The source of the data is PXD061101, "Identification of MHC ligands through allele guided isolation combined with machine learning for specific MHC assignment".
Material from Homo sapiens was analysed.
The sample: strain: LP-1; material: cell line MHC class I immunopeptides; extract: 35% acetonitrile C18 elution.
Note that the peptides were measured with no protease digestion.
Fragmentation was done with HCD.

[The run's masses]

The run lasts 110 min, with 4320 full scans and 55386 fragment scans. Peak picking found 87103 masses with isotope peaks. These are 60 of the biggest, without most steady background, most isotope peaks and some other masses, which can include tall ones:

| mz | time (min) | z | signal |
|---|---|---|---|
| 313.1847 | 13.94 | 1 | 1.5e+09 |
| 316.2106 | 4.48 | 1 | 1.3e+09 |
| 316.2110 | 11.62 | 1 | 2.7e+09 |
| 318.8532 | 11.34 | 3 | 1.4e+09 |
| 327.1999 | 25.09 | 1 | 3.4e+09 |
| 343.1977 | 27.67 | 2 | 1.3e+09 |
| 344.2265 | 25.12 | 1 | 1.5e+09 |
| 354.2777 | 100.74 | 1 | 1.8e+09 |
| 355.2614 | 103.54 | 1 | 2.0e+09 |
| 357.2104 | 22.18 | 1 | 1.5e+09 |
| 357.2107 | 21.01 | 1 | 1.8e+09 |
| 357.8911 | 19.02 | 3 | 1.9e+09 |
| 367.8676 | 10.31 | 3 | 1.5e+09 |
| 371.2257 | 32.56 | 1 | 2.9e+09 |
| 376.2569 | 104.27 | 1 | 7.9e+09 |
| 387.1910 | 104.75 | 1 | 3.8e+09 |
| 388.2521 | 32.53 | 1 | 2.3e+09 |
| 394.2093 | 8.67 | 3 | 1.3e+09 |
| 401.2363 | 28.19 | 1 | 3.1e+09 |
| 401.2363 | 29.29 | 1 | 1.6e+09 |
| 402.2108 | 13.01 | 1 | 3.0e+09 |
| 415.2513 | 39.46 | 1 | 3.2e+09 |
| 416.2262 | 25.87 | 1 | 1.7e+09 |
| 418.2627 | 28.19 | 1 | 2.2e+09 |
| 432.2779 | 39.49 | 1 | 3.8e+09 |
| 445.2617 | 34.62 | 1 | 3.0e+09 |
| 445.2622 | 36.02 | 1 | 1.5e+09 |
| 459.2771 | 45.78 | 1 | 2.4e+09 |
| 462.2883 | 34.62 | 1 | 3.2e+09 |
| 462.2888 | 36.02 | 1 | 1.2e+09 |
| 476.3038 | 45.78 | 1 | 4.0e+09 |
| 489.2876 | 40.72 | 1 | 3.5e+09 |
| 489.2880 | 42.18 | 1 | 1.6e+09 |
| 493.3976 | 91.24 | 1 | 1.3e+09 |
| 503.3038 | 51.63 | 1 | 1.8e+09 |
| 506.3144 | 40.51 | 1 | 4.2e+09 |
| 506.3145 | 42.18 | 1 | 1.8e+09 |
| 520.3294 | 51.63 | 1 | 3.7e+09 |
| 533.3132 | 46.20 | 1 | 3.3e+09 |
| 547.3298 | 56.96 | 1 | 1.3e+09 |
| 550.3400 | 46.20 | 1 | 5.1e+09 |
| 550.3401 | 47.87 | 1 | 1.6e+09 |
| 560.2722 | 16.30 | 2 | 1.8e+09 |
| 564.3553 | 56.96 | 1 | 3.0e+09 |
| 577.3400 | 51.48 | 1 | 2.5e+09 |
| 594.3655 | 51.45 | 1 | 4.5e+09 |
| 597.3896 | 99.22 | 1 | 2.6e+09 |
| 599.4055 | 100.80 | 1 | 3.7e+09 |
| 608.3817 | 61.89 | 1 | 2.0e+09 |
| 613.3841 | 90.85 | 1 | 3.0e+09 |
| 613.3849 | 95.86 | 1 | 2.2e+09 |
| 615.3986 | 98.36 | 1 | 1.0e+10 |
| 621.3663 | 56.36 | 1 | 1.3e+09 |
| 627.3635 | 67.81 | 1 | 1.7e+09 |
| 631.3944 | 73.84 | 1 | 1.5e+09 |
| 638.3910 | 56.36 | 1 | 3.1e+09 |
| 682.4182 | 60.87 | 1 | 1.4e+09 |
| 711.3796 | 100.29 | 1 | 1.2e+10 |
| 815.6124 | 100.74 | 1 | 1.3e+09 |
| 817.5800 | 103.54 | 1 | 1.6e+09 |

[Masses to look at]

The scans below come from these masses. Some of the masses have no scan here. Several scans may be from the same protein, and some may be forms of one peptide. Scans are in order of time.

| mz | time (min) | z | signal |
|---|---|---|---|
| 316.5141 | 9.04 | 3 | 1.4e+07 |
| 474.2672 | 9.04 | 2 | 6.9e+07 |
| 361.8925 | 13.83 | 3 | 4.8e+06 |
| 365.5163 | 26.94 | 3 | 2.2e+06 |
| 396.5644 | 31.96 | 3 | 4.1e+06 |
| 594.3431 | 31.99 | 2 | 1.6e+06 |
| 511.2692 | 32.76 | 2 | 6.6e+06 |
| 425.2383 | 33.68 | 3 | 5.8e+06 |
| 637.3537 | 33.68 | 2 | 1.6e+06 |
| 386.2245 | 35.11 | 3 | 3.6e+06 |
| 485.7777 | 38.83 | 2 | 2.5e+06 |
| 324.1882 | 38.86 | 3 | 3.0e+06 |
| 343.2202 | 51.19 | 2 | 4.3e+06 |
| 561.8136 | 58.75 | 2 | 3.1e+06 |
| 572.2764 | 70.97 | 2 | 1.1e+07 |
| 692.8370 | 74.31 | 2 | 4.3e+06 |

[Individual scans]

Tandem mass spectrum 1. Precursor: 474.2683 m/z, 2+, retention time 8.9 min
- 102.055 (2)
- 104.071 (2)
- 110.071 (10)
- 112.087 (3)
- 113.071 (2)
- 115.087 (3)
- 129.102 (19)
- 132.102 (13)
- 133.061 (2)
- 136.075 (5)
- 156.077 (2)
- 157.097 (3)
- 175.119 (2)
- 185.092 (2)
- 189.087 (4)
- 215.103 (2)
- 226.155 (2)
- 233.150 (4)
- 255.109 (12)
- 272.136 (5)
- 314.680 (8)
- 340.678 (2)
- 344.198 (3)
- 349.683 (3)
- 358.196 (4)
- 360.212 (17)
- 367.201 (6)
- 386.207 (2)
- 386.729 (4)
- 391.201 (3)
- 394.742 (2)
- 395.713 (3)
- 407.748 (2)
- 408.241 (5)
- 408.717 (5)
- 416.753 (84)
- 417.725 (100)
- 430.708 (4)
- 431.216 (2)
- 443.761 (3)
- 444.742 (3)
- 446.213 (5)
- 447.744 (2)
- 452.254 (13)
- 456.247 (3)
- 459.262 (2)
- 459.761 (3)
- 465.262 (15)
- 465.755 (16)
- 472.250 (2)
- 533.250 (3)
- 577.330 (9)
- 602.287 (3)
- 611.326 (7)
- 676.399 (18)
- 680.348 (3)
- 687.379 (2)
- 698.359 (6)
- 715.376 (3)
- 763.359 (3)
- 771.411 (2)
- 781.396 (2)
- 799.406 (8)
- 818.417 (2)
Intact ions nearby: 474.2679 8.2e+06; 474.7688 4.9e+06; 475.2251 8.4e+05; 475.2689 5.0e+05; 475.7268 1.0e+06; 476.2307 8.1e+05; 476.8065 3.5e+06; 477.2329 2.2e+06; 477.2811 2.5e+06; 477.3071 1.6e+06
Annotated peaks:
132.102 → y_1 +L
233.150 → y_2 +T
577.330 → y_5 +TRS
676.399 → y_6 +V
416.753 → y_7 2+ +R
272.136 → b_2 +DR
472.250 → b_4 +VT
314.680 → b_5 2+ +R
358.196 → b_6 2+ +S
408.717 → b_7 2+ +T
407.748 → y_7-H2O 2+
408.241 → y_7-NH3 2+
255.109 → b_2-NH3
611.326 → b_5-NH3
698.359 → b_6-NH3
349.683 → b_6-NH3 2+
799.406 → b_7-NH3
465.262 → precursor-H2O 2+
465.755 → precursor-NH3 2+
189.087 → internal ST
112.087 → immonium R-NH3
Top hit: DRVTRSTL 99%

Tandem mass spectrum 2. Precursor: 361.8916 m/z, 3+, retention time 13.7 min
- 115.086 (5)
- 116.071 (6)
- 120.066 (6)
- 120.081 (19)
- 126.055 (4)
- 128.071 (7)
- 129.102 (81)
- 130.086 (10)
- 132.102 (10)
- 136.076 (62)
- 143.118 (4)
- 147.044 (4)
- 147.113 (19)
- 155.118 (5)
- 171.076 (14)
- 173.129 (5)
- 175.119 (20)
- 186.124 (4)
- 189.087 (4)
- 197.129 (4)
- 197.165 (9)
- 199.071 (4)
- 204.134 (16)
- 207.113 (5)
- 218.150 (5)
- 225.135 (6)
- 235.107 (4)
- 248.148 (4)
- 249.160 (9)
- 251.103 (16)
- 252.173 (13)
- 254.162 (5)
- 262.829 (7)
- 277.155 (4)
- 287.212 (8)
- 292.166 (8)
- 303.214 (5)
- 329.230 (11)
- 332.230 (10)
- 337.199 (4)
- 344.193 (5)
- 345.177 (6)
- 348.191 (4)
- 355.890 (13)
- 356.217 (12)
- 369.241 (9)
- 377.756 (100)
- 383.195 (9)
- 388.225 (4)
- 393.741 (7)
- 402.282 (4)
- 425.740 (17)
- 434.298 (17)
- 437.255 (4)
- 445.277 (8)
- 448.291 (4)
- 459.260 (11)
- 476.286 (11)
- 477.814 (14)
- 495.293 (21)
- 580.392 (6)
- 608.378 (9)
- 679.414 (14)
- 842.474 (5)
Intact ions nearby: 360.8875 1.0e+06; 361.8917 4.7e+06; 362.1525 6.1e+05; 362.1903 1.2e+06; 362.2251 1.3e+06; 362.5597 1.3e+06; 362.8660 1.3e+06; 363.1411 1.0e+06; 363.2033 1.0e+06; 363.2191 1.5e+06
Annotated peaks:
175.119 → y_1 +R
303.214 → y_2 +K
402.282 → y_3 +V
329.230 → y_5 2+ +RV
377.756 → y_6 2+ +P
252.173 → y_6 3+
434.298 → y_7 2+ +L
477.814 → y_8 2+ +S
292.166 → b_5 2+
369.241 → y_6-NH3 2+
199.071 → b_2-H2O
189.087 → a_2
355.890 → precursor-H2O 3+
356.217 → precursor-NH3 3+
580.392 → internal PRVVK
Top hit: ESLPRVVKR 99%

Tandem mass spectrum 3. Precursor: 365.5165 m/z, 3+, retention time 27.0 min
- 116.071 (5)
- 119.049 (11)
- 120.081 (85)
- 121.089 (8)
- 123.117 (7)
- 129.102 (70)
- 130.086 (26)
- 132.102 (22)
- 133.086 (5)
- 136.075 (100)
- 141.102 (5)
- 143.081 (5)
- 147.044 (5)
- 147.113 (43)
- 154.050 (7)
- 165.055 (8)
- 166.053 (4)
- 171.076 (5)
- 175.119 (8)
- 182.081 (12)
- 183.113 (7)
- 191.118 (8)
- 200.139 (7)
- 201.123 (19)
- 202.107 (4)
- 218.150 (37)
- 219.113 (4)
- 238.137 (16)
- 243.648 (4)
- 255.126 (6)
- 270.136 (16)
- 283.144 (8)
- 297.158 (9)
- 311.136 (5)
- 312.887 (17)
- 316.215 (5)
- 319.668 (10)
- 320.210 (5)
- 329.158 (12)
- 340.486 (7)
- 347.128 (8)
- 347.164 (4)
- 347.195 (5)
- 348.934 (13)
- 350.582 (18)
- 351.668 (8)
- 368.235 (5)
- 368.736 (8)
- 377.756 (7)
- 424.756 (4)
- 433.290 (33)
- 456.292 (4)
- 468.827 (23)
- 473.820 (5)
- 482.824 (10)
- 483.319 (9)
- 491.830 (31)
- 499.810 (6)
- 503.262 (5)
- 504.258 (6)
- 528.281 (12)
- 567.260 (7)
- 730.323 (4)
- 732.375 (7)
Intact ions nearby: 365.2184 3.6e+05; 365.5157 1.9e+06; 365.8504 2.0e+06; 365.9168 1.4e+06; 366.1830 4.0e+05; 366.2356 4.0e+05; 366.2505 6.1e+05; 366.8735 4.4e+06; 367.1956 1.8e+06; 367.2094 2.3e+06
Annotated peaks:
147.113 → y_1 +K
218.150 → y_2 +A
183.113 → y_3 2+ +F
528.281 → y_4 +Y
732.375 → y_6 +GF
504.258 → y_8 2+ +M[Oxidation]K
567.260 → b_5
730.323 → b_6 +Y
129.102 → y_1-H2O
130.086 → y_1-NH3
200.139 → y_2-H2O
201.123 → y_2-NH3
171.076 → b_2-CH4SO
503.262 → b_5-CH4SO
120.081 → immonium F
136.075 → immonium Y
Top hit: SM[Oxidation]KGFYFAK 99%

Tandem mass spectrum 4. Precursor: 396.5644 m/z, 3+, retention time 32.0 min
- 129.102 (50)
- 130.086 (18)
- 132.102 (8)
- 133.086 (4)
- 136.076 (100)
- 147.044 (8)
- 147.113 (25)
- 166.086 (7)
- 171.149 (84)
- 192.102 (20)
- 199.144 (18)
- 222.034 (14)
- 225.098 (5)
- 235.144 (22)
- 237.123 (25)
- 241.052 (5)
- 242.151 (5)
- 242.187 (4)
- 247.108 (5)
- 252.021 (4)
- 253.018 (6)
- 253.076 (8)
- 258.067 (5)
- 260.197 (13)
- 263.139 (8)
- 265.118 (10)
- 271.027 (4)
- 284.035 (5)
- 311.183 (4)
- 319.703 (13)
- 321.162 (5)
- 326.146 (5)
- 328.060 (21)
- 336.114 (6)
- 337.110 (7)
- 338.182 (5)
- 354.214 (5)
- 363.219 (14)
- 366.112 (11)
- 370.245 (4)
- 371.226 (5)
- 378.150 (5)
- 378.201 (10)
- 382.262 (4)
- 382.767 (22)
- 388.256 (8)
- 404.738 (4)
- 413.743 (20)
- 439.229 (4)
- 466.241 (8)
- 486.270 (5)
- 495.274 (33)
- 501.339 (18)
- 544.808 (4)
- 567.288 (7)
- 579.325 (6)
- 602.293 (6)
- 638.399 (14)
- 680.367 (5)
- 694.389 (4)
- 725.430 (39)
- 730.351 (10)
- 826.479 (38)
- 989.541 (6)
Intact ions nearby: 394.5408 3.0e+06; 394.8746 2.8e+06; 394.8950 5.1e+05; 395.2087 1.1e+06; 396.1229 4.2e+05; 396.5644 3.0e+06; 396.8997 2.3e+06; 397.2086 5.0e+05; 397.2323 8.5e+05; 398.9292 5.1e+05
Annotated peaks:
147.113 → y_1 +K
260.197 → y_2 +L
388.256 → y_3 +Q
501.339 → y_4 +L
638.399 → y_5 +H
319.703 → y_5 2+
725.430 → y_6 +S
363.219 → y_6 2+
826.479 → y_7 +T
413.743 → y_7 2+
989.541 → y_8 +Y
495.274 → y_8 2+
544.808 → y_9 2+ +V
199.144 → b_2 +VV
129.102 → y_1-H2O
130.086 → y_1-NH3
242.187 → y_2-H2O
370.245 → y_3-H2O
371.226 → y_3-NH3
354.214 → y_6-H2O 2+
404.738 → y_7-H2O 2+
486.270 → y_8-H2O 2+
171.149 → a_2
225.098 → internal SH
235.144 → internal VY-CO
237.123 → internal YT-CO
242.151 → internal LQ
247.108 → internal YT-H2O
263.139 → internal VY
265.118 → internal YT
326.146 → internal TSH
338.182 → internal SHL
439.229 → internal TSHL
466.241 → internal SHLQ
136.076 → immonium Y
Top hit: VVYTSHLQLK 99%

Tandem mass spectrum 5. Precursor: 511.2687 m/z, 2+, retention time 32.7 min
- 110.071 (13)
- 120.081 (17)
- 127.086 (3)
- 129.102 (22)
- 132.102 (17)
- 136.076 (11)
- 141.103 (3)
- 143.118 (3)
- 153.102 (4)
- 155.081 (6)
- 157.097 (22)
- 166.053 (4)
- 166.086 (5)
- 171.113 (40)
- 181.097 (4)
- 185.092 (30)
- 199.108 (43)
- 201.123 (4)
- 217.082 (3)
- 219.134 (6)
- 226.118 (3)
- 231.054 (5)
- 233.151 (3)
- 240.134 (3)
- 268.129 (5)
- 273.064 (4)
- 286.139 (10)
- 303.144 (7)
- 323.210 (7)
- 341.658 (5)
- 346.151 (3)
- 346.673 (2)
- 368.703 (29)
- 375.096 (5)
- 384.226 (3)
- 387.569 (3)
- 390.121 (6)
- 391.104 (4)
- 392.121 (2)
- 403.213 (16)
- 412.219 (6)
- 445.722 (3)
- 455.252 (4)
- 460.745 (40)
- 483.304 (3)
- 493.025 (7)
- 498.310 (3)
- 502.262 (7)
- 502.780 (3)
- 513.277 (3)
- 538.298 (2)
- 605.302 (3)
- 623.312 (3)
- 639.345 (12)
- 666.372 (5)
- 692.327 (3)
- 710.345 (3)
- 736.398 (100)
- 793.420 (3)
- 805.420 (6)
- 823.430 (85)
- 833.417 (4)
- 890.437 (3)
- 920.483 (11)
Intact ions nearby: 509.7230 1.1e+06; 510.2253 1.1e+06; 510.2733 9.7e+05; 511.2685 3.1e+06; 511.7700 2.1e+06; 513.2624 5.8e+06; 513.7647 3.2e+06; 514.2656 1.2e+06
Annotated peaks:
132.102 → y_1 +L
219.134 → y_2 +S
538.298 → y_4 +RY
639.345 → y_5 +T
736.398 → y_6 +P
368.703 → y_6 2+
823.430 → y_7 +S
412.219 → y_7 2+
920.483 → y_8 +P
460.745 → y_8 2+
199.108 → b_2 +TP
286.139 → b_3 +S
890.437 → b_8
445.722 → b_8 2+
201.123 → y_2-H2O
805.420 → y_7-H2O
403.213 → y_7-H2O 2+
181.097 → b_2-H2O
268.129 → b_3-H2O
623.312 → b_6-NH3
171.113 → a_2
502.262 → precursor-H2O 2+
157.097 → internal PS-CO
185.092 → internal PS
605.302 → internal PTRYS
136.076 → immonium Y
Top hit: TPSPTRYSL 99%

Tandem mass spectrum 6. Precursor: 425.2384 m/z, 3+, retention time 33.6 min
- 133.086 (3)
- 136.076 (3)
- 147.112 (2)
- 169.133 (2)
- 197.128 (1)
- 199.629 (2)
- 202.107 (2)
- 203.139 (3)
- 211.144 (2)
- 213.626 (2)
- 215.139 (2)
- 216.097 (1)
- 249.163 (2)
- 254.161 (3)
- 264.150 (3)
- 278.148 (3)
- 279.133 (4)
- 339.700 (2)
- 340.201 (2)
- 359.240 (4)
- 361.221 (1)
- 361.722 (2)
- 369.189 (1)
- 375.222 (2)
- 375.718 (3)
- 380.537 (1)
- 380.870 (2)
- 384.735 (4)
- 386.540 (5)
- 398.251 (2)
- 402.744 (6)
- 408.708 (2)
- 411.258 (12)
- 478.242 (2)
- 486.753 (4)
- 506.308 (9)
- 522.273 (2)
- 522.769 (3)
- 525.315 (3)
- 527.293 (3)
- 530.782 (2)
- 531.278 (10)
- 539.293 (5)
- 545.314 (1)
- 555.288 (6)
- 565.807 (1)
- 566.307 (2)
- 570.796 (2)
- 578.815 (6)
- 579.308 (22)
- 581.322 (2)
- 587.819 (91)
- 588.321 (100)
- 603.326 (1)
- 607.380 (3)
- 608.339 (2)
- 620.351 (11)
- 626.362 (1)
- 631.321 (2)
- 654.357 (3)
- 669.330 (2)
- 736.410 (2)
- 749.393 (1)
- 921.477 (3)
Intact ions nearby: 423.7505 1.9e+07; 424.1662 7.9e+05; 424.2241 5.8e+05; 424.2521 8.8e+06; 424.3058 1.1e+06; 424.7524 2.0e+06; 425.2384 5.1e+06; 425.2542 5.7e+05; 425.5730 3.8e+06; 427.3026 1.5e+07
Annotated peaks:
203.139 → y_2 +AL
359.240 → y_3 +R
506.308 → y_4 +F
620.351 → y_5 +N
749.393 → y_6 +E
921.477 → y_8 +TA
539.293 → y_9 2+ +R
587.819 → y_10 2+ +P
197.128 → b_2 +VP
525.315 → b_5 +RTA
654.357 → b_6 +E
603.326 → y_5-NH3
530.782 → y_9-NH3 2+
578.815 → y_10-H2O 2+
579.308 → y_10-NH3 2+
169.133 → a_2
626.362 → a_6
254.161 → internal PR
555.288 → internal PRTAE
669.330 → internal PRTAEN
588.321 → y_10 2+ iso1
Top hit: VPRTAENFRAL 99%

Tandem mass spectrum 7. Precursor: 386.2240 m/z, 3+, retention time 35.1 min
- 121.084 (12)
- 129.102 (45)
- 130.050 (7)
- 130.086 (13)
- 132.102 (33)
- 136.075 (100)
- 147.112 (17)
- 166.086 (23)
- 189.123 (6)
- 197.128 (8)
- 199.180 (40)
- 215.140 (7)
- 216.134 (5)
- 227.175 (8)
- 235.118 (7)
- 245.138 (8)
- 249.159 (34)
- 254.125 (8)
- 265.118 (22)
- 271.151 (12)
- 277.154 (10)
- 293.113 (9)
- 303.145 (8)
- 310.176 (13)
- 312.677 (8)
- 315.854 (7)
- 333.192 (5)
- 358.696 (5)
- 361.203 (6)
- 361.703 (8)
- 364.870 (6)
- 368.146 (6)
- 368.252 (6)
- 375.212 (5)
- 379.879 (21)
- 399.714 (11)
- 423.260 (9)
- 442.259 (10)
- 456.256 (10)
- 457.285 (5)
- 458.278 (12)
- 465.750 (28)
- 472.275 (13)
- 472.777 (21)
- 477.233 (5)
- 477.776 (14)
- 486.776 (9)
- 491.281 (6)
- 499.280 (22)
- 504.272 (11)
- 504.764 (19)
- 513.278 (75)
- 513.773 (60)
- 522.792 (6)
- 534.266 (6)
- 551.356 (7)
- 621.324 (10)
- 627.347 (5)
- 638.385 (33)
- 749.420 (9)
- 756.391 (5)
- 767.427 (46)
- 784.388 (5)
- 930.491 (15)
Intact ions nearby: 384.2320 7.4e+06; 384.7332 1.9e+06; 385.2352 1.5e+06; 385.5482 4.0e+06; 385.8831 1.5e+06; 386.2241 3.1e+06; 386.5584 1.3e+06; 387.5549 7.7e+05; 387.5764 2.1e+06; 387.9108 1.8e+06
Annotated peaks:
147.112 → y_1 +K
310.176 → y_2 +Y
423.260 → y_3 +L
551.356 → y_4 +K
638.385 → y_5 +S
767.427 → y_6 +E
930.491 → y_7 +Y
465.750 → y_7 2+
227.175 → b_2 +LL
129.102 → y_1-H2O
130.086 → y_1-NH3
749.420 → y_6-H2O
375.212 → y_6-H2O 2+
513.773 → y_8-NH3 2+
199.180 → a_2
216.134 → internal SK
249.159 → internal LY-CO
265.118 → internal YE-CO
277.154 → internal LY
293.113 → internal YE
136.075 → immonium Y
Top hit: LLYESKLYK 99%

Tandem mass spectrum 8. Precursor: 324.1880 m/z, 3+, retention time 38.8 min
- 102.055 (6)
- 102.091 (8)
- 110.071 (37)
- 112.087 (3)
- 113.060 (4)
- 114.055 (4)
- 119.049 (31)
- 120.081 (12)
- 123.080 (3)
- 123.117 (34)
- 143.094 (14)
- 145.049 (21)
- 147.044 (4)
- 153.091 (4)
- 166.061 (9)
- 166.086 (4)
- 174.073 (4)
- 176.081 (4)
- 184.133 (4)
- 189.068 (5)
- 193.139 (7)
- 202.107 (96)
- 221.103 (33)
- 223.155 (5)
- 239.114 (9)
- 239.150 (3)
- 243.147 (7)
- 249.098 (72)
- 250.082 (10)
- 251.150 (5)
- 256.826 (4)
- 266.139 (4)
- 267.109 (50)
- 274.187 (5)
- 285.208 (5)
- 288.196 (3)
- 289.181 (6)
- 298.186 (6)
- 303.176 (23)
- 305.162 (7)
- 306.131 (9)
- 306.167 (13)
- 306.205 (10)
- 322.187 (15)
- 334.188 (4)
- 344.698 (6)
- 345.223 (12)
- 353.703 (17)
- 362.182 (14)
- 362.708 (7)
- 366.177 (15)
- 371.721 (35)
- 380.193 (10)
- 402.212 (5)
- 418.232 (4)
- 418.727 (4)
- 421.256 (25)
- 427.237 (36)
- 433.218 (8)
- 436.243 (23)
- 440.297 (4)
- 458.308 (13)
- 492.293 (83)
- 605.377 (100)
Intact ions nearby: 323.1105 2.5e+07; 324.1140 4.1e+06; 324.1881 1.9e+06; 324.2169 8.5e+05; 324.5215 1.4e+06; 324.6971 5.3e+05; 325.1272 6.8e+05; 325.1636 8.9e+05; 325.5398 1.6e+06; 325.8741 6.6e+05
Annotated peaks:
166.086 → y_1 +F
322.187 → y_2 +R
421.256 → y_3 +V
492.293 → y_4 +A
605.377 → y_5 +L
371.721 → y_6 2+ +H
436.243 → y_7 2+ +E
366.177 → b_3 +VEH
305.162 → y_2-NH3
427.237 → y_7-H2O 2+
362.182 → internal EHL-H2O
380.193 → internal EHL
440.297 → internal LAVR
102.055 → immonium E
110.071 → immonium H
112.087 → immonium R-NH3
120.081 → immonium F
Top hit: VEHLAVRF 99%

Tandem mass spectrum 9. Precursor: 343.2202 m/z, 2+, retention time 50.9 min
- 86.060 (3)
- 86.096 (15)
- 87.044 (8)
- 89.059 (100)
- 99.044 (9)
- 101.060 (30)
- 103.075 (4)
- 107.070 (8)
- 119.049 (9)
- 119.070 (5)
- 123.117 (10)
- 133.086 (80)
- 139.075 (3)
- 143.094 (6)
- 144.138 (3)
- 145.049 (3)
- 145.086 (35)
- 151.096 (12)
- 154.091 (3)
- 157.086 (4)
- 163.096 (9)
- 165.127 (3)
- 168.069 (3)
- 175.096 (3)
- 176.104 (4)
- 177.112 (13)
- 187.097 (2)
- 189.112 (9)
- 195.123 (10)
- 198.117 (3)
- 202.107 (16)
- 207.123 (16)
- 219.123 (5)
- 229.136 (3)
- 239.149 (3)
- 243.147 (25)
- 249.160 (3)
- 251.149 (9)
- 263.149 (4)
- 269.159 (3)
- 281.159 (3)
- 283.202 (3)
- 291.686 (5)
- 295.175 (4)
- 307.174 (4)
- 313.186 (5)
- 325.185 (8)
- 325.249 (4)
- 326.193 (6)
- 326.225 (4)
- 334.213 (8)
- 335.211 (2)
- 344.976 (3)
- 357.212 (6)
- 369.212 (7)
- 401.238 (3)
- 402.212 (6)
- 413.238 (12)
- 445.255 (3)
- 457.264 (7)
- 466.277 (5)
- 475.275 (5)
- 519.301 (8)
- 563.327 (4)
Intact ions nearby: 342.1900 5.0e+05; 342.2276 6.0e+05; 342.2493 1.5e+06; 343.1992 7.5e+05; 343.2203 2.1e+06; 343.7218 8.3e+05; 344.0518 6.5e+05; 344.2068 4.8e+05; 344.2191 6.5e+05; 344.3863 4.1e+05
Annotated peaks: -
Top hit: none found

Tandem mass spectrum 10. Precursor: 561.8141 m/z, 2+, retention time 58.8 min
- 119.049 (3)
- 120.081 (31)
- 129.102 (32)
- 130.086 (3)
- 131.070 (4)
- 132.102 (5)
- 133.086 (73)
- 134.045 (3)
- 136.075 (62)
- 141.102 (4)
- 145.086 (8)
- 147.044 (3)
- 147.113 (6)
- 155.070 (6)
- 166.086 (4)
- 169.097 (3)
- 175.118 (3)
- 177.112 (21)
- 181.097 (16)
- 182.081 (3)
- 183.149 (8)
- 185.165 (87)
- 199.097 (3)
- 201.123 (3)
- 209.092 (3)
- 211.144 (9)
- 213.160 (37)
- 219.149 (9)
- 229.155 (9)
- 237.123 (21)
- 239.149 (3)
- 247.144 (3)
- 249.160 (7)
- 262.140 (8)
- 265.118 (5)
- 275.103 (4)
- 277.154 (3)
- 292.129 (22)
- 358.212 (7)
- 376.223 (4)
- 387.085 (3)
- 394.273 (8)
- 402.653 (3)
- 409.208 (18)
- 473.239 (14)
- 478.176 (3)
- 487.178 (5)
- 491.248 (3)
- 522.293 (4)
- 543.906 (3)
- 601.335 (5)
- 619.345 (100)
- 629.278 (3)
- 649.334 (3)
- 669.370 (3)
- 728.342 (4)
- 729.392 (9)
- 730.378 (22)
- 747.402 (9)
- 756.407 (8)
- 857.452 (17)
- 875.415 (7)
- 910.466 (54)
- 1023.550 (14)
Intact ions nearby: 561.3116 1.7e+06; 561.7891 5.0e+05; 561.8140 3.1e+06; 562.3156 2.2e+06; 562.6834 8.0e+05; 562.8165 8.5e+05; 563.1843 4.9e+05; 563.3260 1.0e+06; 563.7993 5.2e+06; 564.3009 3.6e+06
Annotated peaks:
147.113 → y_1 +K
262.140 → y_2 +D
409.208 → y_3 +F
522.293 → y_4 +L
619.345 → y_5 +P
747.402 → y_6 +Q
910.466 → y_7 +Y
1023.550 → y_8 +L
213.160 → b_2 +VL
376.223 → b_3 +Y
601.335 → b_5 +QP
129.102 → y_1-H2O
130.086 → y_1-NH3
729.392 → y_6-H2O
730.378 → y_6-NH3
358.212 → b_3-H2O
185.165 → a_2
183.149 → internal PL-CO
211.144 → internal PL
249.160 → internal LY-CO
277.154 → internal LY
292.129 → internal YQ
473.239 → internal PLFD
120.081 → immonium F
136.075 → immonium Y
Top hit: VLYQPLFDK 99%

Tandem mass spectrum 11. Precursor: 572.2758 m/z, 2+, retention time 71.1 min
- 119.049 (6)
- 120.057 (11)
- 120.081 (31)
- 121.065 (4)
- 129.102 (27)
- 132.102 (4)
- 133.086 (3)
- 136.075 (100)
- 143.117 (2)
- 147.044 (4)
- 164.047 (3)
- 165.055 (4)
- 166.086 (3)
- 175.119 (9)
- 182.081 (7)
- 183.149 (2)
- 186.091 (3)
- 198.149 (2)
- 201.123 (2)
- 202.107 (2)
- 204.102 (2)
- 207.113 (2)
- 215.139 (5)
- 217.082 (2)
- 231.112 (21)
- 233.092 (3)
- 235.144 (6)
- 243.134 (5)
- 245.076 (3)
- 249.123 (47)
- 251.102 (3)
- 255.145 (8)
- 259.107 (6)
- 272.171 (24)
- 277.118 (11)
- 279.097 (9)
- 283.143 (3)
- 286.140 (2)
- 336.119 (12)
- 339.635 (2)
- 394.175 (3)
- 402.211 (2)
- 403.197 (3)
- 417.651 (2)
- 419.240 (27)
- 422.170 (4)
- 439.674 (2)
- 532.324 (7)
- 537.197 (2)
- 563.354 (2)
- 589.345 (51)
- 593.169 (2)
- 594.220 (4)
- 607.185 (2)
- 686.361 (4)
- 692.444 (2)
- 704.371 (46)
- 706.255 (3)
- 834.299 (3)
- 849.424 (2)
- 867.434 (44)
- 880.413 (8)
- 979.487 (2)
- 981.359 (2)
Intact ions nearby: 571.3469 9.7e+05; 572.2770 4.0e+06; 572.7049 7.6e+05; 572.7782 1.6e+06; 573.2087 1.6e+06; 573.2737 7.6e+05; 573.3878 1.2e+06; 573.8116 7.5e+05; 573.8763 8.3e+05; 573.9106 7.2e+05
Annotated peaks:
175.119 → y_1 +R
272.171 → y_2 +P
419.240 → y_3 +F
532.324 → y_4 +L
589.345 → y_5 +G
704.371 → y_6 +D
867.434 → y_7 +Y
277.118 → b_2 +EF
255.145 → y_2-NH3
402.211 → y_3-NH3
686.361 → y_6-H2O
849.424 → y_7-H2O
259.107 → b_2-H2O
422.170 → b_3-H2O
537.197 → b_4-H2O
594.220 → b_5-H2O
249.123 → a_2
251.102 → internal YD-CO
279.097 → internal YD
286.140 → internal DGL
336.119 → internal YDG
120.081 → immonium F
136.075 → immonium Y
Top hit: EFYDGLFPR 99%

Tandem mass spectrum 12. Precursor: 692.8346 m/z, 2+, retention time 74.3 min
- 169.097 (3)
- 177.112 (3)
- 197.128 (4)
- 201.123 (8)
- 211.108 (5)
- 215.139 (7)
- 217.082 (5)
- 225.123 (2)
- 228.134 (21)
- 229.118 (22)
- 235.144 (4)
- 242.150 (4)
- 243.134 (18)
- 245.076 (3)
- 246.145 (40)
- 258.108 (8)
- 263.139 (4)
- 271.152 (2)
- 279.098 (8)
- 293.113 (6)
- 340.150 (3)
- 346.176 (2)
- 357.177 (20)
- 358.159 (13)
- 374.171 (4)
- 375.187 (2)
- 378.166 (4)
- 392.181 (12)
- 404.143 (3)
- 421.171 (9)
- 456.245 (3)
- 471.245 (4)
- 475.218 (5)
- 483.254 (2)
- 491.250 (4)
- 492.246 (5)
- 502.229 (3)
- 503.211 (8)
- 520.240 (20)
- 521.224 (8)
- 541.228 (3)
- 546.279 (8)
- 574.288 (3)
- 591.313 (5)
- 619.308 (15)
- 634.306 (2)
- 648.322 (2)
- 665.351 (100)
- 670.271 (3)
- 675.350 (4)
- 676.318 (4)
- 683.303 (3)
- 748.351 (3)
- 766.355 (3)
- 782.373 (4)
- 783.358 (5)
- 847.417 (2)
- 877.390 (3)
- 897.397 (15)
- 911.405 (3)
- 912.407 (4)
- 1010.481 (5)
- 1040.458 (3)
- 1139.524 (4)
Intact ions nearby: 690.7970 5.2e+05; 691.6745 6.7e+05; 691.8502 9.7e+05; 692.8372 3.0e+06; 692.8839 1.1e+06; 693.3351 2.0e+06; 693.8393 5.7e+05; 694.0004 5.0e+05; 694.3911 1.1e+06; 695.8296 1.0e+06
Annotated peaks:
246.145 → y_2 +LN
375.187 → y_3 +E
766.355 → y_6 +YDL
228.134 → b_2 +VQ
357.177 → b_3 +E
520.240 → b_4 +Y
619.308 → b_5 +V
782.373 → b_6 +Y
897.397 → b_7 +D
1010.481 → b_8 +L
1139.524 → b_9 +E
229.118 → y_2-NH3
358.159 → y_3-NH3
471.245 → y_4-NH3
748.351 → y_6-H2O
847.417 → y_7-H2O
211.108 → b_2-NH3
340.150 → b_3-NH3
502.229 → b_4-H2O
503.211 → b_4-NH3
492.246 → a_4
591.313 → a_5
215.139 → internal LE-CO
225.123 → internal LE-H2O
235.144 → internal YV-CO
243.134 → internal LE
258.108 → internal QE
263.139 → internal YV
279.098 → internal YD
293.113 → internal EY
374.171 → internal EYV-H2O
378.166 → internal VYD
392.181 → internal EYV
421.171 → internal QEY
491.250 → internal VYDL
521.224 → internal YDLE
541.228 → internal YVYD
Top hit: VQEYVYDLELN 99%

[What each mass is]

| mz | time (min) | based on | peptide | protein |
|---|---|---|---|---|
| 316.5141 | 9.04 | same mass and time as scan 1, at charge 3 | DRVTRSTL | BCR (or a close relative) |
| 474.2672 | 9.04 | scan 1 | DRVTRSTL | BCR (or a close relative) |
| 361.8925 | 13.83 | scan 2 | ESLPRVVKR | NAP1L1 |
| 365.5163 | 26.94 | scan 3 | SM[Oxidation]KGFYFAK | RANBP2 (or a close relative) |
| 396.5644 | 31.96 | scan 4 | VVYTSHLQLK | RANBP2 (or a close relative) |
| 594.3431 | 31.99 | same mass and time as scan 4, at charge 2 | VVYTSHLQLK | RANBP2 (or a close relative) |
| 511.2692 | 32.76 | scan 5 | TPSPTRYSL | RANBP2 |
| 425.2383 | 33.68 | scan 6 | VPRTAENFRAL | RANBP2 |
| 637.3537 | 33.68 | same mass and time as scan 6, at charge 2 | VPRTAENFRAL | RANBP2 |
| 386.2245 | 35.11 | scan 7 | LLYESKLYK | CSNK1A1 |
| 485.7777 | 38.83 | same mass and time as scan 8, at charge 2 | VEHLAVRF | RANBP2 (or a close relative) |
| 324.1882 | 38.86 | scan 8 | VEHLAVRF | RANBP2 (or a close relative) |
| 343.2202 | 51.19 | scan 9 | no label | - |
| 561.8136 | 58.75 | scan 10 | VLYQPLFDK | NAP1L1 |
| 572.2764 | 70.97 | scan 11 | EFYDGLFPR | BCR |
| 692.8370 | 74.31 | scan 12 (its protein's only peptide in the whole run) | VQEYVYDLELN | CCL4 (or a close relative) (rests on one peptide) |

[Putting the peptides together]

- Scans 1 and 11: 2 peptides of Breakpoint cluster region protein (BCR, P11274). These scans cover residues 559-567 and 648-655 of its 1271 residues. 1 of the peptides could also come from a close relative.
- Scans 2 and 10: 2 peptides of Nucleosome assembly protein 1-like 1 (NAP1L1, P55209). These scans cover residues 68-76 and 108-116 of its 391 residues.
- Scans 3, 4, 5, 6 and 8: 5 peptides of E3 SUMO-protein ligase RanBP2 (RANBP2, P49792). These scans cover residues 26-34, 491-500, 779-787, 2416-2423 and 3089-3099 of its 3224 residues. 3 of the peptides could also come from a close relative.